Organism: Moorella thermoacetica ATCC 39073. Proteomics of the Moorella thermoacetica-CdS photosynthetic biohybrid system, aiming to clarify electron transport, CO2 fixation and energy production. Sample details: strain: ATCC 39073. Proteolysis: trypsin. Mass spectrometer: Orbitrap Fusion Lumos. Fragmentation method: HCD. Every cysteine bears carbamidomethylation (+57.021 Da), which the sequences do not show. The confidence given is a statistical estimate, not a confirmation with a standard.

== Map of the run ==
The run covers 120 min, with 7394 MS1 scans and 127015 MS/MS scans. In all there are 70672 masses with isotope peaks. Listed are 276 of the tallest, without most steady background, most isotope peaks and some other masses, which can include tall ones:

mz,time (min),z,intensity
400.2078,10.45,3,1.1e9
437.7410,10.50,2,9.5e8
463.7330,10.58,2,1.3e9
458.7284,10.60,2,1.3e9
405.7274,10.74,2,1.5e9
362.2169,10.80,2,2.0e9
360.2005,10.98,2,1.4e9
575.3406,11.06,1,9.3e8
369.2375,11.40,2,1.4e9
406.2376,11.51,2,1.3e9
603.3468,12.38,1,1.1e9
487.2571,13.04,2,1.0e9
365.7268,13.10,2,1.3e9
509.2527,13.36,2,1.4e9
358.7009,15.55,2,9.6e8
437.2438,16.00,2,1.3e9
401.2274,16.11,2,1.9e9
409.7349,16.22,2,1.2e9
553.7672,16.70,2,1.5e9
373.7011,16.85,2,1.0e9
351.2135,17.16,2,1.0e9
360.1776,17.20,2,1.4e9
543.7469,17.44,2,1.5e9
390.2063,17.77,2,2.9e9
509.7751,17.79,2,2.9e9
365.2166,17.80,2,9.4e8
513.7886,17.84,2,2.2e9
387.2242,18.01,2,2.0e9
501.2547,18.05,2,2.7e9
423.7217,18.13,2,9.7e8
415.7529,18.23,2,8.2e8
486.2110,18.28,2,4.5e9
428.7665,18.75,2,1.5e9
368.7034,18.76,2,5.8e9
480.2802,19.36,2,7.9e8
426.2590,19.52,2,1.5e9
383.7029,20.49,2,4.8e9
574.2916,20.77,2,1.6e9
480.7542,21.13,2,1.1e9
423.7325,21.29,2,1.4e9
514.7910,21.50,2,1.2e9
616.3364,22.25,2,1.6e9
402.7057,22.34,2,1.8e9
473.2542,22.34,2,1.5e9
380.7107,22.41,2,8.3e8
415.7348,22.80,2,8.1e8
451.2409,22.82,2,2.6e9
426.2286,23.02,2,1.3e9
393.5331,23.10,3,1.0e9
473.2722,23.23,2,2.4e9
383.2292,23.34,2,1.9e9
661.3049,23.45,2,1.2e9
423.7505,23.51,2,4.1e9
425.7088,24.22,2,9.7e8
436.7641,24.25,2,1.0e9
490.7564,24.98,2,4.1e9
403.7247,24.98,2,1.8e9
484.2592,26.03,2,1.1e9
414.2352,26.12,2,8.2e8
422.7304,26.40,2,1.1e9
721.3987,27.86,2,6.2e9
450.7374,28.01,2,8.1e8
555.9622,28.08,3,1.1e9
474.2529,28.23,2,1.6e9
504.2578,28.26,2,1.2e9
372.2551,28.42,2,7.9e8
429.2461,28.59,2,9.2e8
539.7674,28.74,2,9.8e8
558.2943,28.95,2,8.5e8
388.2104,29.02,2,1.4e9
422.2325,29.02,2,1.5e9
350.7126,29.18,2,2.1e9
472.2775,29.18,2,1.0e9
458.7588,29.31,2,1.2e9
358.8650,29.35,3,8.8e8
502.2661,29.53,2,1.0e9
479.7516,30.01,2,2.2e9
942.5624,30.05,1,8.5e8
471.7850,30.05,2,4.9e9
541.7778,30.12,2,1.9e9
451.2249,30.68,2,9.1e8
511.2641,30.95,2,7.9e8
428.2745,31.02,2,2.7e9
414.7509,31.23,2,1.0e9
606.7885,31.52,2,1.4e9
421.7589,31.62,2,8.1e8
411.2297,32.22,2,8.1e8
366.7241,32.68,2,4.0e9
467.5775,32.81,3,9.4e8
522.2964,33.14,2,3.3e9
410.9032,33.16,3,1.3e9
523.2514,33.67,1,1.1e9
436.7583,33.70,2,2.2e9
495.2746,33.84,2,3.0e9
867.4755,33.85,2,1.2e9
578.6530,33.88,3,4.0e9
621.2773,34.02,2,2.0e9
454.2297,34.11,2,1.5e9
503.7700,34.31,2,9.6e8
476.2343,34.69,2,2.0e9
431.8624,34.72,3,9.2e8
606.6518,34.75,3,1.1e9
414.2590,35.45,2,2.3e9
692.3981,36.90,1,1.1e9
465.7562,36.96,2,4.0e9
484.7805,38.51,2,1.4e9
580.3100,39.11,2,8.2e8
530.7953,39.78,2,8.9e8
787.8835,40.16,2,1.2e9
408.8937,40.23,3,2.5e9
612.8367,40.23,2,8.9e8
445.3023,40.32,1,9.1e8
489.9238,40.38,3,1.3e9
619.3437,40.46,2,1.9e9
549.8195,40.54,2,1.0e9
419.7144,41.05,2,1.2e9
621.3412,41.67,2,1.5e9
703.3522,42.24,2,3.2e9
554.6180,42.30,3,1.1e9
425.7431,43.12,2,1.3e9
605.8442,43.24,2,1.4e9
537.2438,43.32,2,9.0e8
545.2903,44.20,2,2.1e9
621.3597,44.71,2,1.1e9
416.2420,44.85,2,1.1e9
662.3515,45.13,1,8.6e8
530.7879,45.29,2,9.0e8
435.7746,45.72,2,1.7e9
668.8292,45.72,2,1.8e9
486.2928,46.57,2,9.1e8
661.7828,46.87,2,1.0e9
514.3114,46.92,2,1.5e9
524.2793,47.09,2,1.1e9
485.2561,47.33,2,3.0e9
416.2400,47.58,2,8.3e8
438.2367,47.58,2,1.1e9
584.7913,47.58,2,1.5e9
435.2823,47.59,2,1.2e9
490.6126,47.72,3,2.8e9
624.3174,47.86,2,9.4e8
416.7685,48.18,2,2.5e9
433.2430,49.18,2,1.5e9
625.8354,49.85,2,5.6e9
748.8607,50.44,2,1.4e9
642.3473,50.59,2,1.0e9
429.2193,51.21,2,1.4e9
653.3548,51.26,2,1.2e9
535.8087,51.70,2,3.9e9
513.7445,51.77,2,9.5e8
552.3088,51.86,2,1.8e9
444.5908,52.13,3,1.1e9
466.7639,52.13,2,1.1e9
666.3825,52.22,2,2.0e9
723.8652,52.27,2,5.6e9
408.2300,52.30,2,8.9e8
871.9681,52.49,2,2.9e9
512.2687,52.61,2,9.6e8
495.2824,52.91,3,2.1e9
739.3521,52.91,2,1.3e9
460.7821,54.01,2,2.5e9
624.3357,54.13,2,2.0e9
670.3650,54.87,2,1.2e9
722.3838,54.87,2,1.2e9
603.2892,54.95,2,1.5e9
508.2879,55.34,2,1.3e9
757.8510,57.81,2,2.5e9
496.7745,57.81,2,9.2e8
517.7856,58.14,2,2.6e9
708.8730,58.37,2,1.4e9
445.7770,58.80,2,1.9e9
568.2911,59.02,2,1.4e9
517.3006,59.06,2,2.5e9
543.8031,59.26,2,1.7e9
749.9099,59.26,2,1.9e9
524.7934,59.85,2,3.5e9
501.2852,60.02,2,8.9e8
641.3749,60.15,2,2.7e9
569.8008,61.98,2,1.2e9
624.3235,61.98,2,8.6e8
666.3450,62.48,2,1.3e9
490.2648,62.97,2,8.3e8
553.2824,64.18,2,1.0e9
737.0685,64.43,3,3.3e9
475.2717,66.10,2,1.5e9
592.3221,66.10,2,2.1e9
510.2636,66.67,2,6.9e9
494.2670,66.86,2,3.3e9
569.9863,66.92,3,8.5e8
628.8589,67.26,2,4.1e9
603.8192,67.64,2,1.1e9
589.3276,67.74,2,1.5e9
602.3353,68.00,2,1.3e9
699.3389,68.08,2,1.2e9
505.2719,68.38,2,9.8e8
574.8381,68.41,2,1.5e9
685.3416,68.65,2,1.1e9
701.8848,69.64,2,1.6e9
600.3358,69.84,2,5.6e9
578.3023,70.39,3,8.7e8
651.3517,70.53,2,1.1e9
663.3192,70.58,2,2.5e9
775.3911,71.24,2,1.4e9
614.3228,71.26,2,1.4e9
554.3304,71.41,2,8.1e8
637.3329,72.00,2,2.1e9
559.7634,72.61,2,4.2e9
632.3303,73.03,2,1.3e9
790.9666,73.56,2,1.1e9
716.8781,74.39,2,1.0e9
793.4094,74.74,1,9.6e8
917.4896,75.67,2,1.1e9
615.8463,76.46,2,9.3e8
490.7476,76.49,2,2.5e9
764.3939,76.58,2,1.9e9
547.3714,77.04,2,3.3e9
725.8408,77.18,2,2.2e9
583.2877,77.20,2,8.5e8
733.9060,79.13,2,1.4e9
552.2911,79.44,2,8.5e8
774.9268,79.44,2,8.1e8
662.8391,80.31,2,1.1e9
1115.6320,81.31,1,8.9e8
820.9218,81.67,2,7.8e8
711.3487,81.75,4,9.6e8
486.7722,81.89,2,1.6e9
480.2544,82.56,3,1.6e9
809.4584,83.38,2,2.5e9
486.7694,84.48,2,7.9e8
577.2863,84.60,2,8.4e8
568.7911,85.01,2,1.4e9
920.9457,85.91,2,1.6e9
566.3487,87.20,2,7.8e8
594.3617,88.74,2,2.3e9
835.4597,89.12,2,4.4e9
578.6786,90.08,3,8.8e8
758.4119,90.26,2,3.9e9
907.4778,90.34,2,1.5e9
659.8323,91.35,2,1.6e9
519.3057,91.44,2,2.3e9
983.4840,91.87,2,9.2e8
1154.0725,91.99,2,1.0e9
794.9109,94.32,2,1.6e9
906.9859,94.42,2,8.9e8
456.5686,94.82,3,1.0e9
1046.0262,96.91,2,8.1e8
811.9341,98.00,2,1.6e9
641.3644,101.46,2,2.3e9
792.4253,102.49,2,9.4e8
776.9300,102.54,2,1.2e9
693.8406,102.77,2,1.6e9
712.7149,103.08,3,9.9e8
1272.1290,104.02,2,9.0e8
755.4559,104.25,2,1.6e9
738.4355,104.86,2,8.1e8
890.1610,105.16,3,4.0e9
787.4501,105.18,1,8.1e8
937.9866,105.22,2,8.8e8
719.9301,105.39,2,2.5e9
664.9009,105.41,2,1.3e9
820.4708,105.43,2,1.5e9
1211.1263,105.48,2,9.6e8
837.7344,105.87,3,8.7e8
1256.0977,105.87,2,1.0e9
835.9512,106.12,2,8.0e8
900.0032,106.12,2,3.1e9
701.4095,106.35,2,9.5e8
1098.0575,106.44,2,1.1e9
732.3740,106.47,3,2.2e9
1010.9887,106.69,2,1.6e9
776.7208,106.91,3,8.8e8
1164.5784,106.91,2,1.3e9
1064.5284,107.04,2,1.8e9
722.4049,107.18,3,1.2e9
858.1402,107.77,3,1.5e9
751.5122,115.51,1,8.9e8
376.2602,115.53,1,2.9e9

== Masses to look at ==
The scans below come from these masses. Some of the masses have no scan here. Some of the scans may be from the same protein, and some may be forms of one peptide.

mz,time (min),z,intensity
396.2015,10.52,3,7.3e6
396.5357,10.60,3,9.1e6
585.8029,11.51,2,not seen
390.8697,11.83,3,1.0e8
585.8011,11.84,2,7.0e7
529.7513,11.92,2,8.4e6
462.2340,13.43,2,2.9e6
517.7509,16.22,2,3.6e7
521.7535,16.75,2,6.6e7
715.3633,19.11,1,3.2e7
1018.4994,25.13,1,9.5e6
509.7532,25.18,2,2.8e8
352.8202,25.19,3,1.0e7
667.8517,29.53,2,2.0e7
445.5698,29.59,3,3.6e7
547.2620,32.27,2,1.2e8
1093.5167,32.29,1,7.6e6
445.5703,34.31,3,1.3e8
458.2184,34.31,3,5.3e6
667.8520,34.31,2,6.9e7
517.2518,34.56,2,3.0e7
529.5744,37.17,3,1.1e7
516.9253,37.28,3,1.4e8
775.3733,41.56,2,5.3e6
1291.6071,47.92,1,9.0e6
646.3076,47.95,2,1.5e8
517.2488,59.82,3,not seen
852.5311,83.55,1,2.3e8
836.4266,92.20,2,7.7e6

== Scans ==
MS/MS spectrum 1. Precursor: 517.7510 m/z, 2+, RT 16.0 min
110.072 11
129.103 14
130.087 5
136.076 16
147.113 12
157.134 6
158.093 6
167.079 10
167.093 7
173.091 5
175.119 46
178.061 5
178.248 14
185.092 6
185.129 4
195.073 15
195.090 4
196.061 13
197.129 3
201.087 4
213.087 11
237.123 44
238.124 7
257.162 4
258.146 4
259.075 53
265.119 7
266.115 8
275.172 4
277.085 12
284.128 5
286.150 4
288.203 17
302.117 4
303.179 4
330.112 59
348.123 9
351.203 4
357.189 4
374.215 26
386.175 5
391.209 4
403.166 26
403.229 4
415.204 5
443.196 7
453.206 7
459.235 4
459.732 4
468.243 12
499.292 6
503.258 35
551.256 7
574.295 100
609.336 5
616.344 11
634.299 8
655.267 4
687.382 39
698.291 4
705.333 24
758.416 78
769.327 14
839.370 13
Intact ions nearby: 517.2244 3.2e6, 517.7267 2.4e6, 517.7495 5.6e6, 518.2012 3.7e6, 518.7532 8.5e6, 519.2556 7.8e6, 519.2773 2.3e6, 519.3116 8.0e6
Putative IDs:
1. EM(ox)ALAEAQR - firm, 99%
Marked peaks:
* 157.13 = int(AL-CO)
* 158.09 = y1-NH3
* 173.09 = int(AE-CO)
* 175.12 = y1
* 185.13 = int(AL)
* 201.09 = int(AE)
* 213.09 = b2-CH4SO
* 259.08 = b2-H2O
* 277.09 = b2
* 286.15 = y2-NH3
* 303.18 = y2
* 330.11 = b3-H2O
* 348.12 = b3
* 357.19 = y3-NH3
* 374.22 = y3
* 443.20 = b4-H2O
* 468.24 = b5-CH4SO
* 503.26 = y4
* 574.30 = y5
* 687.38 = y6
* 758.42 = y7

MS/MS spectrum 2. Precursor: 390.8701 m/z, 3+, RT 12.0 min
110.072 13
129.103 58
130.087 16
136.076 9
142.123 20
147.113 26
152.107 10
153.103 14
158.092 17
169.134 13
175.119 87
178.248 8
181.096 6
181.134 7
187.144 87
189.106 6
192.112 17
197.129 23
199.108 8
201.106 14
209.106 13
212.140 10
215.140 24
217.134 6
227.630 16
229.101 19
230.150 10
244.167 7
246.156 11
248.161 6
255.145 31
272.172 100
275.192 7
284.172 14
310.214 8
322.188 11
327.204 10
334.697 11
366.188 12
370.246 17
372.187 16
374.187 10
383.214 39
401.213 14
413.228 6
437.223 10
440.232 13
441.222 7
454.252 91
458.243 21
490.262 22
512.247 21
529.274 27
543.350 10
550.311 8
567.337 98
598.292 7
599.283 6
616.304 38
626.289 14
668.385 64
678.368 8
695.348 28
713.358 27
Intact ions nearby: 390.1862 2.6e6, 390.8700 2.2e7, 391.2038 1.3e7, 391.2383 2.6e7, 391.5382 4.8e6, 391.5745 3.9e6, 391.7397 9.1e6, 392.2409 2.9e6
Putative IDs:
1. KTPMPSQEPR - firm, 99%
Marked peaks:
* 158.09 = y1-NH3
* 175.12 = y1
* 212.14 = b2-H2O
* 230.15 = b2
* 255.15 = y2-NH3
* 272.17 = y2
* 327.20 = b3
* 401.21 = y3
* 440.23 = b4-H2O
* 458.24 = b4
* 512.25 = y4-NH3
* 529.27 = y4
* 598.29 = y5-H2O
* 599.28 = y5-NH3
* 616.30 = y5
* 695.35 = y6-H2O
* 713.36 = y6

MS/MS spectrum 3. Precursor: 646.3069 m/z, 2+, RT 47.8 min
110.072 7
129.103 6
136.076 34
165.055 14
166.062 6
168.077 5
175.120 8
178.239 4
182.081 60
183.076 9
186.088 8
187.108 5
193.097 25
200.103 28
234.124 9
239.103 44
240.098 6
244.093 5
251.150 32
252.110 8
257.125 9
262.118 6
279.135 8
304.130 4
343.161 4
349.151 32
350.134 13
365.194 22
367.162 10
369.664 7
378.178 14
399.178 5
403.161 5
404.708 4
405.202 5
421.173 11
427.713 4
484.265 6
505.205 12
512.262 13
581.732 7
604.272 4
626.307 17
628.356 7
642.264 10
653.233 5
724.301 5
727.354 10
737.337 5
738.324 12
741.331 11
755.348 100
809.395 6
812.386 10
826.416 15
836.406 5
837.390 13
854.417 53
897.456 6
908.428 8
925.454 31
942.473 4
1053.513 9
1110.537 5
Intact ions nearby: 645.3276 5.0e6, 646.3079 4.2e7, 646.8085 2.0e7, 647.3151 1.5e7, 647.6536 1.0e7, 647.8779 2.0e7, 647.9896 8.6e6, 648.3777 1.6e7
Putative IDs:
1. IHNFNEVAQGY - firm, 99%
Marked peaks:
* 110.07 = immonium H
* 136.08 = immonium Y
* 182.08 = y1
* 186.09 = int(QG)
* 200.10 = int(AQ)
* 234.12 = int(NF-CO)
* 239.10 = y2
* 244.09 = int(NE)
* 251.15 = b2
* 252.11 = int(HN)
* 257.13 = int(AQG)
* 262.12 = int(NF)
* 343.16 = int(NEV)
* 349.15 = y3-H2O
* 350.13 = y3-NH3
* 365.19 = b3
* 367.16 = y3
* 369.66 = b6-NH3++
* 378.18 = b6++
* 399.18 = int(HNF)
* 421.17 = y4-NH3
* 427.71 = b7++
* 484.27 = a4
* 505.21 = int(NFNE)
* 512.26 = b4
* 626.31 = b5
* 727.35 = a6
* 737.34 = b6-H2O
* 738.32 = b6-NH3
* 755.35 = b6
* 836.41 = b7-H2O
* 837.39 = b7-NH3
* 854.42 = b7
* 897.46 = a8
* 908.43 = b8-NH3
* 925.45 = b8
* 1053.51 = b9
* 1110.54 = b10

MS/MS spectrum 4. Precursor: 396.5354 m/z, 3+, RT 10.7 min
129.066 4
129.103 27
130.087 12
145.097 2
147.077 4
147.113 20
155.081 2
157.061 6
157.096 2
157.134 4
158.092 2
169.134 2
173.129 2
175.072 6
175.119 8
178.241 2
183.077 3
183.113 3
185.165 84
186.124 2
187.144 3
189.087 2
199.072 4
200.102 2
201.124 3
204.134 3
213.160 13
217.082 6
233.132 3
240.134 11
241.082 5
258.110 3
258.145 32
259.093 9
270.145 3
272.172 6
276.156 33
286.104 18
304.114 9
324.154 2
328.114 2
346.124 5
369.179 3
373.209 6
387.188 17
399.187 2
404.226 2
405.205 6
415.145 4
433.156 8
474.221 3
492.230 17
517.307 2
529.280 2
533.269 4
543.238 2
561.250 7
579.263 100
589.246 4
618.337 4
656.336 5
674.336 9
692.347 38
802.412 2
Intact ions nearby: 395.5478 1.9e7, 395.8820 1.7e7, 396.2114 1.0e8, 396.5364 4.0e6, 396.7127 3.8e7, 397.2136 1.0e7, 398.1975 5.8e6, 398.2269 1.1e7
Putative IDs: no reliable match

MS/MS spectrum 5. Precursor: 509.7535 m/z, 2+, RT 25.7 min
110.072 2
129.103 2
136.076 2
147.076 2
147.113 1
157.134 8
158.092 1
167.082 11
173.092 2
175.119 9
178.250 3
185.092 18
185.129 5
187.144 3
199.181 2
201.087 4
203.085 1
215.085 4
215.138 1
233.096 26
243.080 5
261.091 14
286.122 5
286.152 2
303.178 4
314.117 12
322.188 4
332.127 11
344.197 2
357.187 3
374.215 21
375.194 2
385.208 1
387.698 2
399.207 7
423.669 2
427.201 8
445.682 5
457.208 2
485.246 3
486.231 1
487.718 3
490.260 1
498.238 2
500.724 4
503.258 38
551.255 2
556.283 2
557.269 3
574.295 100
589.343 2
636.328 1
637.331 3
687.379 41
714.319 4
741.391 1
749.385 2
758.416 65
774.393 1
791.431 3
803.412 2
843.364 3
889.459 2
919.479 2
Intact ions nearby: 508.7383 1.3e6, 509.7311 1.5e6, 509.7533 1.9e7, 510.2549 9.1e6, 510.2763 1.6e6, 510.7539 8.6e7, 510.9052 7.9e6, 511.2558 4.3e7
Against scan 1, the neutral mass is about 16.00 Da lighter. Shared peaks include that scan's y1, y2, y3, y4, y5, y6 and y7. Shifted by that mass: that scan's b2 to 261.09, b3 to 332.13.
Putative IDs:
1. EMALAEAQR - firm, 99%
Marked peaks:
* 157.13 = int(AL-CO)
* 158.09 = y1-NH3
* 173.09 = int(AE-CO)
* 175.12 = y1
* 185.13 = int(AL)
* 201.09 = int(AE)
* 203.09 = int(MA)
* 233.10 = a2
* 243.08 = b2-H2O
* 261.09 = b2
* 286.15 = y2-NH3
* 303.18 = y2
* 314.12 = b3-H2O
* 332.13 = b3
* 344.20 = y6++
* 357.19 = y3-NH3
* 374.22 = y3
* 385.21 = int(ALAE)
* 427.20 = b4-H2O
* 485.25 = y4-H2O
* 486.23 = y4-NH3
* 498.24 = b5-H2O
* 503.26 = y4
* 556.28 = y5-H2O
* 557.27 = y5-NH3
* 574.30 = y5
* 687.38 = y6
* 741.39 = y7-NH3
* 758.42 = y7
* 889.46 = y8

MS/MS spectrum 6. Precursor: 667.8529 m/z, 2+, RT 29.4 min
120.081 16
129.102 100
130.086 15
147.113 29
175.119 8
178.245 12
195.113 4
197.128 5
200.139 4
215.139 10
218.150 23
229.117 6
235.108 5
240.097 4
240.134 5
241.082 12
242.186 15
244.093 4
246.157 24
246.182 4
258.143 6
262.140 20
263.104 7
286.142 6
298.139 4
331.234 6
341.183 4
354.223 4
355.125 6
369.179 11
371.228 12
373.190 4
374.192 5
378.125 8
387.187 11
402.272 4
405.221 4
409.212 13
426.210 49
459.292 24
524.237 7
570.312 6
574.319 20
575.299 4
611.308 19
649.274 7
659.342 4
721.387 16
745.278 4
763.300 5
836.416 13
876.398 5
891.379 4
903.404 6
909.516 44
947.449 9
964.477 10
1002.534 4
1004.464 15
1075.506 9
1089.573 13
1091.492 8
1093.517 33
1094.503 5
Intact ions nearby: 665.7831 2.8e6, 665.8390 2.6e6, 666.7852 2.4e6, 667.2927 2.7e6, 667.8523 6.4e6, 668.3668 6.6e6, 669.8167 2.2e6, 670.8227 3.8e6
Putative IDs:
1. LKEQDFDGAIAK - firm, 99%
Marked peaks:
* 120.08 = immonium F
* 129.10 = y1-H2O
* 130.09 = y1-NH3
* 147.11 = y1
* 200.14 = y2-H2O
* 218.15 = y2
* 242.19 = b2
* 244.09 = int(DGA)
* 331.23 = y3
* 371.23 = b3
* 402.27 = y4
* 459.29 = y5
* 574.32 = y6
* 611.31 = y11++
* 659.34 = prec-NH3++
* 721.39 = y7
* 836.42 = y8
* 947.45 = y9-NH3
* 964.48 = y9
* 1004.46 = b9
* 1075.51 = y10-H2O
* 1093.52 = y10

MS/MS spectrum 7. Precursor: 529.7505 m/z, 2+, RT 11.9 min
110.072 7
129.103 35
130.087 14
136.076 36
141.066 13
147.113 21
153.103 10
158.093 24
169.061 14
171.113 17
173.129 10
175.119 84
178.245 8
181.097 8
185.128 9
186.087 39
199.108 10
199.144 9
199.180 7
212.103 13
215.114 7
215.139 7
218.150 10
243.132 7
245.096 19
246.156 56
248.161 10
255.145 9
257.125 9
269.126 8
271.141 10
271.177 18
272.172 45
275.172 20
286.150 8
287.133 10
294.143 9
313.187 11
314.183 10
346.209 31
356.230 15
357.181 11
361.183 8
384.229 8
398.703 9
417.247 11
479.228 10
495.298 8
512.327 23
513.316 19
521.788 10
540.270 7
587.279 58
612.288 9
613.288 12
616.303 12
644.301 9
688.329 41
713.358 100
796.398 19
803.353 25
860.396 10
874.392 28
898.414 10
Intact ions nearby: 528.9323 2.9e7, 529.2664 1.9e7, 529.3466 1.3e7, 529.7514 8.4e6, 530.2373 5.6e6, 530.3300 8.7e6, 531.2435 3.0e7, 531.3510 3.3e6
Relative to scan 2, the neutral mass is about 112.10 Da lighter. Shared peaks include that scan's y1, y2, y5 and y6.
Putative IDs:
1. TPM(ox)PSQEPR - firm, 99%
Marked peaks:
* 158.09 = y1-NH3
* 171.11 = a2
* 175.12 = y1
* 181.10 = b2-H2O
* 199.11 = b2
* 255.15 = y2-NH3
* 272.17 = y2
* 357.18 = y6++
* 479.23 = y8++
* 616.30 = y5
* 713.36 = y6
* 796.40 = y7-CH4SO
* 860.40 = y7
Further peaks fit a co-eluting peptide: ANADTPEDAR/2 at m/z 530.24, with b2 186.09, y2 246.16, b3 257.13, y3 361.18, y5 587.28, y6 688.33, y7 803.35, y8 874.39

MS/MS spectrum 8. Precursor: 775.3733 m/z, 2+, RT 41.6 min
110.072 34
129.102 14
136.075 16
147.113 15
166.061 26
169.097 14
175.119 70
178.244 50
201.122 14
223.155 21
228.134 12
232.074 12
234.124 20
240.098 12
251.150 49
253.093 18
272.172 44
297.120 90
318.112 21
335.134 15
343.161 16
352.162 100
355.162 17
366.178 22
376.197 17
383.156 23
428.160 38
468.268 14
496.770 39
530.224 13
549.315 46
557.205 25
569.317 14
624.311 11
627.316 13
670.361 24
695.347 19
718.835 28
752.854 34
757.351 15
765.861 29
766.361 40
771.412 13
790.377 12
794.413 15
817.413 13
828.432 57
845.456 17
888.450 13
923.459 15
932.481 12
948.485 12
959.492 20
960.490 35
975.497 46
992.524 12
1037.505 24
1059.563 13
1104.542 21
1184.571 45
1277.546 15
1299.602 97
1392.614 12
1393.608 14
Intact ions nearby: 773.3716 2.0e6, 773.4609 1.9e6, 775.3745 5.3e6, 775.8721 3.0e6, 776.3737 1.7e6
Putative IDs:
1. IHN(deam)FNEVAQGYTR - firm, 99%
Marked peaks:
* 110.07 = immonium H
* 136.08 = immonium Y
* 175.12 = y1
* 223.16 = a2
* 251.15 = b2
* 343.16 = int(NEV)
* 366.18 = b3
* 624.31 = y5
* 695.35 = y6
* 718.84 = y12++
* 766.36 = prec-H2O++
* 794.41 = y7
* 923.46 = y8
* 1037.51 = y9
* 1184.57 = y10
* 1299.60 = y11

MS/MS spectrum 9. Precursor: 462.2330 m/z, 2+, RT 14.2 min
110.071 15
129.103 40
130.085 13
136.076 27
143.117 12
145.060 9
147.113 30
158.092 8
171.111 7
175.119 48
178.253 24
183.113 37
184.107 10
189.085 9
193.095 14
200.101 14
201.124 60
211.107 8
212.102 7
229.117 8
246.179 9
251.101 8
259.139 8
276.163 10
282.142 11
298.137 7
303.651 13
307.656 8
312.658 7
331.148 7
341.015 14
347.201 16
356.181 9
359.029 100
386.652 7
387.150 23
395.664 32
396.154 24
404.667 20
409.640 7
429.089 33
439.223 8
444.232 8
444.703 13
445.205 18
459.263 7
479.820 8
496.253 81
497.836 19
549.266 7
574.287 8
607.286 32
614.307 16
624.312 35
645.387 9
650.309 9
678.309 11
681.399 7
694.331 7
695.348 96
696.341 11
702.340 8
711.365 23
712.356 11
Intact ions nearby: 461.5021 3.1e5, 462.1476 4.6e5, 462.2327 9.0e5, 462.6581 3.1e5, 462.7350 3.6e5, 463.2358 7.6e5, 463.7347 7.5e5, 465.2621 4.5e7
Compared with scan 8, the neutral mass is about 626.28 Da lighter. The peaks in common include that scan's y1, y5 and y6.
Putative IDs:
1. EVAQGYTR - firm, 99%
Marked peaks:
* 136.08 = immonium Y
* 158.09 = y1-NH3
* 175.12 = y1
* 201.12 = a2
* 211.11 = b2-H2O
* 229.12 = b2
* 259.14 = y2-NH3
* 276.16 = y2
* 282.14 = b3-H2O
* 303.65 = y5-H2O++
* 312.66 = y5++
* 439.22 = y3
* 496.25 = y4
* 607.29 = y5-NH3
* 624.31 = y5
* 678.31 = y6-NH3
* 695.35 = y6

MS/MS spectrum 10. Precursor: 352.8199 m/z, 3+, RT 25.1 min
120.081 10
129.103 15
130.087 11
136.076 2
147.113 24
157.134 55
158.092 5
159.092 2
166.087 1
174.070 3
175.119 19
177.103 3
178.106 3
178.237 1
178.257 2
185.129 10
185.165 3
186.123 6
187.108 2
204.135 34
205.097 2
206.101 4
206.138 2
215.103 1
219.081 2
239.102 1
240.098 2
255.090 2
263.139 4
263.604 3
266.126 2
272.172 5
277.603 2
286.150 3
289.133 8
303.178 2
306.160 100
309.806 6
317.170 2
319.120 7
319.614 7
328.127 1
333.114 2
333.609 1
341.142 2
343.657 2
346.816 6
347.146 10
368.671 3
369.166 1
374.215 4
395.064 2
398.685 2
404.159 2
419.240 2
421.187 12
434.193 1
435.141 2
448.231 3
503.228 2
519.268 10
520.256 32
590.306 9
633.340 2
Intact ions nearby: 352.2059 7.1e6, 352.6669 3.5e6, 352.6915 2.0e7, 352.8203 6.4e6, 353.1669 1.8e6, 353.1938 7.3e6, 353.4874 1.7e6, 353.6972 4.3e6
Putative IDs: no peptide assigned

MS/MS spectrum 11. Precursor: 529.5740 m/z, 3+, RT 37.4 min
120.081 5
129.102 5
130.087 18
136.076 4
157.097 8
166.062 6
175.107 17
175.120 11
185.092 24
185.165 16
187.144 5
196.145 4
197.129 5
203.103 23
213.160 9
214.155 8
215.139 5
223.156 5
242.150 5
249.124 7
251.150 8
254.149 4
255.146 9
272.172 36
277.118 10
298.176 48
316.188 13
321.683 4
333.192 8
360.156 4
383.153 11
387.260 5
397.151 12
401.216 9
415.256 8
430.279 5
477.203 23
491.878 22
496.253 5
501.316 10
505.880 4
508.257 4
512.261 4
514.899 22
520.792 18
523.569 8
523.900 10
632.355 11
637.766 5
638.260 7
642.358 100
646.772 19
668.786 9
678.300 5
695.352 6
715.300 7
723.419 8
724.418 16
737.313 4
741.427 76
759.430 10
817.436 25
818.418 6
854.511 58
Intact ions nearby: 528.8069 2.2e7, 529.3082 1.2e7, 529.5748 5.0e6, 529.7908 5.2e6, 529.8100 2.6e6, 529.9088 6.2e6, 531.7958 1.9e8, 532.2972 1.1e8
Putative IDs:
1. IHNFNEVAQGYTR with a calcium ion in place of two protons (+37.947 Da) (unlocalised) - tentative, 40%
Marked peaks:
* 120.08 = immonium F
* 136.08 = immonium Y
* 175.12 = y1
* 223.16 = a2
* 251.15 = b2
* 397.15 = b6++
* 491.88 = y12+++
* 496.25 = y4
* 512.26 = b4
* 523.57 = prec-H2O+++
* 523.90 = prec-NH3+++
* 668.79 = y11++
* 695.35 = y6
* 737.31 = y12++

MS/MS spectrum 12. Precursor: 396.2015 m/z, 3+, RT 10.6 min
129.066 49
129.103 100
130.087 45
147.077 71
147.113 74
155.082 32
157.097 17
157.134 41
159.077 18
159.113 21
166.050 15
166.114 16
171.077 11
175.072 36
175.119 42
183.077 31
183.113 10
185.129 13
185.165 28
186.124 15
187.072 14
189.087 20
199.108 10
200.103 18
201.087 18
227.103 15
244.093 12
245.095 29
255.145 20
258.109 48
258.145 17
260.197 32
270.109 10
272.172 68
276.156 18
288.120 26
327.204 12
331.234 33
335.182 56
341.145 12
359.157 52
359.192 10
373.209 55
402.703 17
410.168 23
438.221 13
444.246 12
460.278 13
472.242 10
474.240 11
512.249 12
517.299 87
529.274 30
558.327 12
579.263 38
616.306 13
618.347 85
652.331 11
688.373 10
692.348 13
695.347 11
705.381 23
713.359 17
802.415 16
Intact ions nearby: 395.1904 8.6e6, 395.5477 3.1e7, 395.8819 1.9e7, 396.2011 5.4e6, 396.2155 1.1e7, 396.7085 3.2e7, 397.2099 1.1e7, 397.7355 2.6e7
Compared with scan 2, the neutral mass is about 15.99 Da heavier. The peaks in common include scan 2's b3, y1, y2, y4, y5 and y6. Shifted by that mass: that scan's b4 to 474.24.
Putative IDs:
1. KTPM(ox)PSQEPR - good, 90%
Marked peaks:
* 175.12 = y1
* 255.15 = y2-NH3
* 272.17 = y2
* 327.20 = b3
* 474.24 = b4
* 512.25 = y4-NH3
* 529.27 = y4
* 616.31 = y5
* 695.35 = y6-H2O
* 713.36 = y6
Further peaks fit a co-eluting peptide: SSTGEAIK/2 at m/z 396.71, with y1 147.11, b2 175.07, y2 260.20, y3 331.23, y4 460.28, y5 517.30, y6 618.35, y7 705.38

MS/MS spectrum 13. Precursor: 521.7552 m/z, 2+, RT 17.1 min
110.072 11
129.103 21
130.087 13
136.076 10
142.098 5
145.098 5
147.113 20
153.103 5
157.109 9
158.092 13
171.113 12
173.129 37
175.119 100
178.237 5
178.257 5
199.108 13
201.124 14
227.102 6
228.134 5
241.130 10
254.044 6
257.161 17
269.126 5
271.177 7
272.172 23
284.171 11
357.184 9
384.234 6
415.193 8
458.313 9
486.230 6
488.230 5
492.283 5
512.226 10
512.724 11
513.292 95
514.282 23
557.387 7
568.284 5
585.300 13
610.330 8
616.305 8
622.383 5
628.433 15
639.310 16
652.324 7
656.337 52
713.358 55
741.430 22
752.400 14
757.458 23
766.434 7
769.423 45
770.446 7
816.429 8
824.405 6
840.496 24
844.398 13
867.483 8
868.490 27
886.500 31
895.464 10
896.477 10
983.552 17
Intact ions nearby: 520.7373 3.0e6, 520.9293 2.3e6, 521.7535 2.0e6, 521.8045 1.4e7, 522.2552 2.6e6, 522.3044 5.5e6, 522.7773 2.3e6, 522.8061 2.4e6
Relative to scan 7, this peptide measures about 15.99 Da lighter. Shared peaks include scan 7's b2, y1, y2, y5, y6 and y6++. Shifted by that mass: scan 7's y7 to 844.40.
Putative IDs:
1. TPMPSQEPR - firm, 98%
Marked peaks:
* 157.11 = y1-H2O
* 158.09 = y1-NH3
* 171.11 = a2
* 175.12 = y1
* 199.11 = b2
* 272.17 = y2
* 357.18 = y6++
* 616.31 = y5
* 713.36 = y6
* 844.40 = y7
Further peaks fit a co-eluting peptide: REEAVAIVR/2 at m/z 521.80, with b3 415.19, b4 486.23, b5 585.30, b6 656.34, y7 757.46, b7 769.42, b8 868.49, y8 886.50

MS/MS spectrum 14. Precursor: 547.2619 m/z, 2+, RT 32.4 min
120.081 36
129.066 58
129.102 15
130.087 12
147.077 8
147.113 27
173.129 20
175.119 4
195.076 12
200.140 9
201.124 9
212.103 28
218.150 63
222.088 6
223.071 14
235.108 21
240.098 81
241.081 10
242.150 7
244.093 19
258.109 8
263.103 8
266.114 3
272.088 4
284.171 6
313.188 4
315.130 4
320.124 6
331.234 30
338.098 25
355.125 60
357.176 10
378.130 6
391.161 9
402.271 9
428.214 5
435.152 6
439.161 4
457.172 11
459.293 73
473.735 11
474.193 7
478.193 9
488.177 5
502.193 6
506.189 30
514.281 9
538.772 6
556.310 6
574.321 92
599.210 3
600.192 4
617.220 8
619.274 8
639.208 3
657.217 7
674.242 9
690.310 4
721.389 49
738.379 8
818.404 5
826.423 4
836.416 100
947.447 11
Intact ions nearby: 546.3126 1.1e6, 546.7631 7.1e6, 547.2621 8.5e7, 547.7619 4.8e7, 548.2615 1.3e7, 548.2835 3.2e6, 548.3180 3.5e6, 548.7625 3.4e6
Relative to scan 6, this peptide measures about 241.18 Da lighter. Shared peaks include that scan's y1, y2, y3, y4, y5, y6, y7 and y8.
Putative IDs:
1. EQDFDGAIAK - firm, 99%
Marked peaks:
* 120.08 = immonium F
* 129.07 = int(GA)
* 129.10 = y1-H2O
* 130.09 = y1-NH3
* 147.11 = y1
* 200.14 = y2-H2O
* 201.12 = y2-NH3
* 218.15 = y2
* 235.11 = int(DF-CO)
* 240.10 = b2-H2O
* 241.08 = b2-NH3
* 242.15 = int(GAI)
* 244.09 = int(QD)
* 258.11 = b2
* 263.10 = int(DF)
* 313.19 = int(GAIA)
* 320.12 = int(FDG)
* 331.23 = y3
* 355.13 = b3-H2O
* 357.18 = int(DGAI)
* 378.13 = int(DFD)
* 391.16 = int(QDF)
* 402.27 = y4
* 435.15 = int(DFDG)
* 459.29 = y5
* 473.74 = y9-H2O++
* 502.19 = b4-H2O
* 506.19 = int(QDFD)
* 556.31 = y6-H2O
* 574.32 = y6
* 617.22 = b5-H2O
* 674.24 = b6-H2O
* 721.39 = y7
* 818.40 = y8-H2O
* 836.42 = y8
* 947.45 = y9-NH3

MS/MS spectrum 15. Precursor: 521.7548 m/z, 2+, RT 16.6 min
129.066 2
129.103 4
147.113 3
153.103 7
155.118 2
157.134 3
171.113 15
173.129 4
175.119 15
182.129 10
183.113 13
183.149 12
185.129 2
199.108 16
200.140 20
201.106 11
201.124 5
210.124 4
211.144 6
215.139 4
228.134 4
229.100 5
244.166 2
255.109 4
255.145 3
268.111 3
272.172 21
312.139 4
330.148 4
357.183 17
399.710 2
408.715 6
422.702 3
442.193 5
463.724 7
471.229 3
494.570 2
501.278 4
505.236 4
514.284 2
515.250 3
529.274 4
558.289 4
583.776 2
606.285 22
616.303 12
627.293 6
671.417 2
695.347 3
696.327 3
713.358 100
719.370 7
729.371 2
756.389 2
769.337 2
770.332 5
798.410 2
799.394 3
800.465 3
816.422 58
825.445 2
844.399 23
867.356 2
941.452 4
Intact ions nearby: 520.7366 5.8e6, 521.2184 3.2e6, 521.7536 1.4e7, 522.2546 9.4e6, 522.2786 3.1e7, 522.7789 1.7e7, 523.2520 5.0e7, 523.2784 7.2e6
The same precursor as scan 13. Shared peaks include scan 13's b2, y1, y2, y5, y6, y6++ and y7.
Putative IDs:
1. TPMPSQEPR - firm, 99%
Marked peaks:
* 171.11 = a2
* 175.12 = y1
* 199.11 = b2
* 201.11 = int(PM-CO)
* 229.10 = int(PM)
* 255.15 = y2-NH3
* 272.17 = y2
* 312.14 = b3-H2O
* 330.15 = b3
* 357.18 = y6++
* 422.70 = y7++
* 442.19 = int(PSQE)
* 471.23 = y8++
* 529.27 = y4
* 616.30 = y5
* 695.35 = y6-H2O
* 696.33 = y6-NH3
* 713.36 = y6
* 844.40 = y7
* 941.45 = y8
Further peaks fit a co-eluting peptide: QVPITSQDR/2 at m/z 522.28, with b2 228.13, y4 505.24, y5 606.29, y6 719.37, y7 816.42

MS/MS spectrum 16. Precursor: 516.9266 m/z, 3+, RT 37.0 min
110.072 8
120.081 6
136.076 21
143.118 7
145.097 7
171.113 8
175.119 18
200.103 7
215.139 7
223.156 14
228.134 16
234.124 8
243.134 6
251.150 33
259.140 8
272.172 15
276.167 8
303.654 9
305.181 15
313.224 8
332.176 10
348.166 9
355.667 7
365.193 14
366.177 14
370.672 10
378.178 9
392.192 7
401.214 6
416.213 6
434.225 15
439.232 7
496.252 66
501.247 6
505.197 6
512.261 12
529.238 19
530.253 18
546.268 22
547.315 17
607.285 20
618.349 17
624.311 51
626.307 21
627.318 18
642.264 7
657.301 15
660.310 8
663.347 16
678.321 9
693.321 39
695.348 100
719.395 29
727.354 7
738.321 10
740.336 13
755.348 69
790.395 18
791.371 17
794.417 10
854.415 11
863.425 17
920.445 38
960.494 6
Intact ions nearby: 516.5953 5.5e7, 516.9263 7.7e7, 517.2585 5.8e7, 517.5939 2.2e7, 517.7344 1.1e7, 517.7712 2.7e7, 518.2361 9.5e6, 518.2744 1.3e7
Against scan 8, the neutral mass is about 0.97 Da lighter. The peaks in common include that scan's b2, y1, y5, y6 and y7.
Putative IDs:
1. IHNFNEVAQGYTR - good, 90%
Marked peaks:
* 110.07 = immonium H
* 120.08 = immonium F
* 136.08 = immonium Y
* 175.12 = y1
* 200.10 = int(AQ)
* 223.16 = a2
* 251.15 = b2
* 259.14 = y2-NH3
* 276.17 = y2
* 303.65 = y5-H2O++
* 348.17 = b3-NH3
* 365.19 = b3
* 378.18 = b6++
* 439.23 = y3
* 496.25 = y4
* 512.26 = b4
* 607.29 = y5-NH3
* 624.31 = y5
* 626.31 = b5
* 678.32 = y6-NH3
* 695.35 = y6
* 727.35 = a6
* 738.32 = b6-NH3
* 755.35 = b6
* 794.42 = y7
* 854.42 = b7
Further peaks fit a co-eluting peptide: LGGLYEEPR/2 at m/z 517.27, with b2 171.11, b3 228.13, y2 272.17, y3 401.21, y5 693.32, y7 863.43, y8 920.45

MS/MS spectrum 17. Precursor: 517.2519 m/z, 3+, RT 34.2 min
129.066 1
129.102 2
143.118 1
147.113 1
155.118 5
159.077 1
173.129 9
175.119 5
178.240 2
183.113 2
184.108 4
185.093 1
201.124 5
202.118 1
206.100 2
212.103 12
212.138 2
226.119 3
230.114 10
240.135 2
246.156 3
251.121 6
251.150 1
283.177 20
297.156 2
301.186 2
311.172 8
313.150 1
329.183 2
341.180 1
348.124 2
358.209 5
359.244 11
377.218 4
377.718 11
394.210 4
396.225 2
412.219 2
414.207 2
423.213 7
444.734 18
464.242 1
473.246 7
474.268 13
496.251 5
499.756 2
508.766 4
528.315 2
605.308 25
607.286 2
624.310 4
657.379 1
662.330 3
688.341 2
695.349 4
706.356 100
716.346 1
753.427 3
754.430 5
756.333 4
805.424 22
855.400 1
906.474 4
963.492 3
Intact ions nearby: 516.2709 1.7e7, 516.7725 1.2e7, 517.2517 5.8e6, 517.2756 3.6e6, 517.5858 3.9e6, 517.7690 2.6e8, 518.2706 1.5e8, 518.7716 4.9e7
Putative IDs:
1. IHN(deam)FNEVAQGYTR - tentative, 50%
2. IHNFN(deam)EVAQGYTR - speculative, 35%
Too few site-determining ions to place the modification firmly.
Marked peaks, taking the likeliest candidate:
* 175.12 = y1
* 251.15 = b2
* 496.25 = y4
* 607.29 = y5-NH3
* 624.31 = y5
* 695.35 = y6
* 756.33 = b6
* 855.40 = b7

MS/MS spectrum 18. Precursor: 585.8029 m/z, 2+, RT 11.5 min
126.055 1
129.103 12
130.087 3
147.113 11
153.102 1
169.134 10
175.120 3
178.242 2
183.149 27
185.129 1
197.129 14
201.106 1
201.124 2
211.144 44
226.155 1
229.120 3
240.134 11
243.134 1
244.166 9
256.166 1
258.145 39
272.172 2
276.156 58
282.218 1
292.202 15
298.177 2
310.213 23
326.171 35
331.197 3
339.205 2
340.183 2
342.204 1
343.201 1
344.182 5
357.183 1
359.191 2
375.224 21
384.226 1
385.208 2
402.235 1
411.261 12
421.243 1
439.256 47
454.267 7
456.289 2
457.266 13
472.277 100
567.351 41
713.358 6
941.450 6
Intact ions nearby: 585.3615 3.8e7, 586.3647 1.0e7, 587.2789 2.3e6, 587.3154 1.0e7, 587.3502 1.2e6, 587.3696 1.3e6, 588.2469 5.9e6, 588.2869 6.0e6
The same neutral mass as scan 2, in a different charge state and at about the same time. Recurring here: scan 2's y1, y2 and y6.
Putative IDs:
1. KTPMPSQEPR - good, 90%
Marked peaks:
* 175.12 = y1
* 272.17 = y2
* 357.18 = y6++
* 713.36 = y6
* 941.45 = y8

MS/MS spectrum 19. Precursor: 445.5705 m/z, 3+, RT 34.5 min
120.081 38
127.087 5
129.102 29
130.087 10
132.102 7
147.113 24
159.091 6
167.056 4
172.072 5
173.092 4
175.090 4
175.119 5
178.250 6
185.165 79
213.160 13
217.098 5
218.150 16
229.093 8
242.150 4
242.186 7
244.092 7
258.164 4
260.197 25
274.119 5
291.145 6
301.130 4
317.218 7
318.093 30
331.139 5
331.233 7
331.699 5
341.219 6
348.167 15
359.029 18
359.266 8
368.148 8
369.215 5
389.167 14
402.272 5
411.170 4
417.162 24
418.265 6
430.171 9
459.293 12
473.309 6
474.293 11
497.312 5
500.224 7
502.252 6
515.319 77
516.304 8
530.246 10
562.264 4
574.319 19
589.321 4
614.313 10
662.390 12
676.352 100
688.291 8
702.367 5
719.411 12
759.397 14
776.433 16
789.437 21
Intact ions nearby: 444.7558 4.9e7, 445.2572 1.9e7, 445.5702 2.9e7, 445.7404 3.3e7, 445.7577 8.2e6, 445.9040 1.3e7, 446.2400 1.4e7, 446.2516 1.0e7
The same neutral mass as scan 6, in a different charge state, but 5 min later. The peaks in common include that scan's b2, y1, y2, y3, y4, y5 and y6.
Putative IDs:
1. LKEQDFDGAIAK - firm, 99%
Marked peaks:
* 120.08 = immonium F
* 129.10 = y1-H2O
* 130.09 = y1-NH3
* 147.11 = y1
* 218.15 = y2
* 242.19 = b2
* 331.23 = y3
* 402.27 = y4
* 459.29 = y5
* 574.32 = y6
* 614.31 = b5
Further peaks fit a co-eluting peptide: GGGGFPTGLK/2 at m/z 445.74, with b3 172.07, b4 229.09, y2 260.20, y3 317.22, y4 418.27, y5 515.32, y6 662.39, y7 719.41, y8 776.43

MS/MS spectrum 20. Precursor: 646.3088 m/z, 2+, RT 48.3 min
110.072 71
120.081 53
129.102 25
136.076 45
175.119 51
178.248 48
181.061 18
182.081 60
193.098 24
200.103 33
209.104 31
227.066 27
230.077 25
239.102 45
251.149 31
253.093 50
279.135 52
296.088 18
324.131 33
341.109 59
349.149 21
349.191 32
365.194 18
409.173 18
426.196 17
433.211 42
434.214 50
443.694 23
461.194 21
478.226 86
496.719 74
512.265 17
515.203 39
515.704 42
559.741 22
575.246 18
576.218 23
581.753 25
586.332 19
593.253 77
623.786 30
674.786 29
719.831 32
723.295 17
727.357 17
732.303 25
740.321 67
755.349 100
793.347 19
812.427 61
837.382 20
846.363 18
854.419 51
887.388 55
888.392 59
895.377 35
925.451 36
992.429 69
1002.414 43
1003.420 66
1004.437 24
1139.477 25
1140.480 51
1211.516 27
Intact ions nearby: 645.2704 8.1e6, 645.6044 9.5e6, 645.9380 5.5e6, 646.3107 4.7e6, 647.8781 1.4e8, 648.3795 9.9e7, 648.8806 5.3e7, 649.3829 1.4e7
The same precursor as scan 3 and at about the same time. Shared peaks include that scan's b2, b3, b4, b6, b7, b8, y1 and y2.
Putative IDs:
1. IHNFNEVAQGY - firm, 99%
Marked peaks:
* 110.07 = immonium H
* 120.08 = immonium F
* 136.08 = immonium Y
* 182.08 = y1
* 239.10 = y2
* 251.15 = b2
* 349.15 = y3-H2O
* 365.19 = b3
* 512.27 = b4
* 727.36 = a6
* 755.35 = b6
* 837.38 = b7-NH3
* 854.42 = b7
* 925.45 = b8

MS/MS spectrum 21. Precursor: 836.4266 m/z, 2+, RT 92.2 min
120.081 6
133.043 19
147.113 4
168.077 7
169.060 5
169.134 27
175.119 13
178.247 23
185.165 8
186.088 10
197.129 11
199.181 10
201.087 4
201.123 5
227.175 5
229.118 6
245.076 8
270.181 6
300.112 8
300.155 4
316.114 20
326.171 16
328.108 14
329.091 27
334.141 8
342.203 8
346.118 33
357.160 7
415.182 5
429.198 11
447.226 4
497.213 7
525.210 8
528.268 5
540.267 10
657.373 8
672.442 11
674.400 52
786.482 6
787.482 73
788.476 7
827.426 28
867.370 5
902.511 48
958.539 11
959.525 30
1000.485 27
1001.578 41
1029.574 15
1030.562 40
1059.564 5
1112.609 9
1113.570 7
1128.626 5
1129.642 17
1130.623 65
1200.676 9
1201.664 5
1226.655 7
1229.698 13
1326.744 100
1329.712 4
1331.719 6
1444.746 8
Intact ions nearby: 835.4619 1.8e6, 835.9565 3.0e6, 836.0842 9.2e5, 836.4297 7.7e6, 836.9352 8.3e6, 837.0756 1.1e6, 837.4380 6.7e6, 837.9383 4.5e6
Putative IDs:
1. QGCPVEVDIPAFIAR - good, 90%
Marked peaks:
* 120.08 = immonium F
* 133.04 = immonium C(cam)
* 168.08 = b2-H2O
* 169.06 = b2-NH3
* 169.13 = int(PV-CO)
* 175.12 = y1
* 186.09 = b2
* 197.13 = int(PV)
* 201.12 = int(VE-CO)
* 229.12 = int(VE)
* 326.17 = int(PVE)
* 328.11 = b3-H2O
* 329.09 = b3-NH3
* 346.12 = b3
* 357.16 = int(CPV)
* 525.21 = b5-NH3
* 540.27 = int(PVEVD)
* 657.37 = y6-NH3
* 674.40 = y6
* 787.48 = y7
* 827.43 = prec-H2O++
* 867.37 = b8-H2O
* 902.51 = y8
* 1001.58 = y9
* 1112.61 = y10-H2O
* 1130.62 = y10
* 1229.70 = y11
* 1326.74 = y12
Further peaks fit a co-eluting peptide: ILDEAVAGDNIGTLLR/2 at m/z 835.46, with b2 227.18, b3 342.20, y6 672.44, y7 786.48, y9 958.54, y10 1029.57

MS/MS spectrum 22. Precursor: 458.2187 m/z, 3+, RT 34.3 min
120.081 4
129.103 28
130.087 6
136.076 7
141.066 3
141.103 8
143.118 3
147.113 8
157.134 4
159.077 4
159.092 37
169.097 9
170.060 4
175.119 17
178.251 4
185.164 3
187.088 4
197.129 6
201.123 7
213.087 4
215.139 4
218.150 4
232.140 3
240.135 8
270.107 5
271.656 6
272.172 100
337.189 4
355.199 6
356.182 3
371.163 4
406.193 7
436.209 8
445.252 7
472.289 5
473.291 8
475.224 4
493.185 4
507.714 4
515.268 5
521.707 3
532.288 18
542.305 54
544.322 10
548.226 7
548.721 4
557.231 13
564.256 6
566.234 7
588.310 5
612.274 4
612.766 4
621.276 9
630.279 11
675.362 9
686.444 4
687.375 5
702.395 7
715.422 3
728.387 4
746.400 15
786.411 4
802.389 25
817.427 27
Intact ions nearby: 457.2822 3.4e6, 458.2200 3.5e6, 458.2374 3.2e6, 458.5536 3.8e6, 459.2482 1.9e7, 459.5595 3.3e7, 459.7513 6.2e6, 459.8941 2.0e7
Putative IDs:
1. LKEQDFDGAIAK plus a calcium ion in place of two protons (+37.947 Da), site not determined - tentative, 40%
Marked peaks:
* 120.08 = immonium F
* 129.10 = y1-H2O
* 130.09 = y1-NH3
* 147.11 = y1
* 201.12 = y2-NH3
* 218.15 = y2
* 371.16 = y7-H2O++
* 521.71 = b9++
* 557.23 = y10-H2O++
* 566.23 = y10++
* 612.27 = y6
* 621.28 = y11-H2O++
* 630.28 = y11++

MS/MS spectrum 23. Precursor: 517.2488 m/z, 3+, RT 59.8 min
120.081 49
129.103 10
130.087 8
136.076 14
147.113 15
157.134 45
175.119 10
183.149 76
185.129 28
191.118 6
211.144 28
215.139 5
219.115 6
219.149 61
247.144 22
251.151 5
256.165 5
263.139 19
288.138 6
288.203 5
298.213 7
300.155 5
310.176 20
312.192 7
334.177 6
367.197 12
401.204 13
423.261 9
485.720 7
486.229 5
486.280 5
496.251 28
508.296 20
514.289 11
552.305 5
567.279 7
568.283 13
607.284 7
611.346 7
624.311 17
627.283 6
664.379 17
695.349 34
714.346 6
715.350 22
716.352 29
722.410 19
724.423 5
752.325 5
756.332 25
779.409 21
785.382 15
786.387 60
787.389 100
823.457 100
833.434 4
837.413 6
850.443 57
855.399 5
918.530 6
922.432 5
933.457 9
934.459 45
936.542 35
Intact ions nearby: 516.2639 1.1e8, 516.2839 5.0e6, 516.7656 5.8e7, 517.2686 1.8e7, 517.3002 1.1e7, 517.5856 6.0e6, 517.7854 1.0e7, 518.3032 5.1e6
Putative IDs:
1. IHNFN(deam)EVAQGYTR - tentative, 45%
2. IHN(deam)FNEVAQGYTR - tentative, 40%
Too few site-determining ions to place the modification firmly.
Marked peaks, taking the likeliest candidate:
* 120.08 = immonium F
* 136.08 = immonium Y
* 175.12 = y1
* 251.15 = b2
* 496.25 = y4
* 607.28 = y5-NH3
* 624.31 = y5
* 627.28 = b5
* 695.35 = y6
* 756.33 = b6
* 855.40 = b7

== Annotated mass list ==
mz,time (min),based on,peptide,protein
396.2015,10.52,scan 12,KTPM(ox)PSQEPR,Sulfide dehydrogenase (Flavoprotein) subunit SudA (Q2RIB3)
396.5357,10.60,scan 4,unlabelled,-
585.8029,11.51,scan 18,KTPMPSQEPR,Sulfide dehydrogenase (Flavoprotein) subunit SudA (Q2RIB3)
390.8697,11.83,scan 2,KTPMPSQEPR,Sulfide dehydrogenase (Flavoprotein) subunit SudA (Q2RIB3)
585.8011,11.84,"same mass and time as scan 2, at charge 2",KTPMPSQEPR,Sulfide dehydrogenase (Flavoprotein) subunit SudA (Q2RIB3)
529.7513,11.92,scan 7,TPM(ox)PSQEPR,Sulfide dehydrogenase (Flavoprotein) subunit SudA (Q2RIB3)
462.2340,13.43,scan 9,EVAQGYTR,Sulfide dehydrogenase (Flavoprotein) subunit SudA (Q2RIB3)
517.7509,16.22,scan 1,EM(ox)ALAEAQR,Sulfide dehydrogenase (Flavoprotein) subunit SudA (Q2RIB3)
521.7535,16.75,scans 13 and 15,TPMPSQEPR,Sulfide dehydrogenase (Flavoprotein) subunit SudA (Q2RIB3)
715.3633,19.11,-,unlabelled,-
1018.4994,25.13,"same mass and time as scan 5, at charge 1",EMALAEAQR,Sulfide dehydrogenase (Flavoprotein) subunit SudA (Q2RIB3)
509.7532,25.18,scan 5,EMALAEAQR,Sulfide dehydrogenase (Flavoprotein) subunit SudA (Q2RIB3)
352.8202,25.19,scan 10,unlabelled,-
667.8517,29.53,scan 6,LKEQDFDGAIAK,Sulfide dehydrogenase (Flavoprotein) subunit SudA (Q2RIB3)
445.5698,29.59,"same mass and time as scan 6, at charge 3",LKEQDFDGAIAK,Sulfide dehydrogenase (Flavoprotein) subunit SudA (Q2RIB3)
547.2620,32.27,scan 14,EQDFDGAIAK,Sulfide dehydrogenase (Flavoprotein) subunit SudA (Q2RIB3)
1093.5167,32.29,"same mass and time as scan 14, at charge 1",EQDFDGAIAK,Sulfide dehydrogenase (Flavoprotein) subunit SudA (Q2RIB3)
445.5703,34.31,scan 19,LKEQDFDGAIAK,Sulfide dehydrogenase (Flavoprotein) subunit SudA (Q2RIB3)
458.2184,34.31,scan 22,"LKEQDFDGAIAK and a calcium ion in place of two protons (+37.947 Da), position not fixed by the fragments (only a guess)","Sulfide dehydrogenase (Flavoprotein) subunit SudA (Q2RIB3), if the peptide is right"
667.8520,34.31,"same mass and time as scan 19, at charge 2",LKEQDFDGAIAK,Sulfide dehydrogenase (Flavoprotein) subunit SudA (Q2RIB3)
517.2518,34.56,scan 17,IHN(deam)FNEVAQGYTR (site uncertain),Sulfide dehydrogenase (Flavoprotein) subunit SudA (Q2RIB3)
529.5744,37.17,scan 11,IHNFNEVAQGYTR with a calcium ion in place of two protons (+37.947 Da); the site is not settled (only a guess),"Sulfide dehydrogenase (Flavoprotein) subunit SudA (Q2RIB3), if the peptide is right"
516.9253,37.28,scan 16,IHNFNEVAQGYTR,Sulfide dehydrogenase (Flavoprotein) subunit SudA (Q2RIB3)
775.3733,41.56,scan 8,IHN(deam)FNEVAQGYTR,Sulfide dehydrogenase (Flavoprotein) subunit SudA (Q2RIB3)
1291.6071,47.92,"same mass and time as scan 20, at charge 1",IHNFNEVAQGY,Sulfide dehydrogenase (Flavoprotein) subunit SudA (Q2RIB3)
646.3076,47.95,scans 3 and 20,IHNFNEVAQGY,Sulfide dehydrogenase (Flavoprotein) subunit SudA (Q2RIB3)
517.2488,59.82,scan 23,IHNFN(deam)EVAQGYTR (site uncertain),Sulfide dehydrogenase (Flavoprotein) subunit SudA (Q2RIB3)
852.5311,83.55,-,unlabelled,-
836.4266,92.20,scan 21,QGCPVEVDIPAFIAR,Sulfide dehydrogenase (Flavoprotein) subunit SudA (Q2RIB3)

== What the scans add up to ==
- Scans 1, 2, 3, 5, 6, 7, 8, 9, 12, 13, 14, 15, 16, 17, 18, 19, 20, 21 and 23: 9 peptides of Sulfide dehydrogenase (Flavoprotein) subunit SudA (Moth_1517, Q2RIB3). These scans cover residues 7-16, 19-40 and 51-77 of its 463 residues. Scans 11 and 22 may belong here too.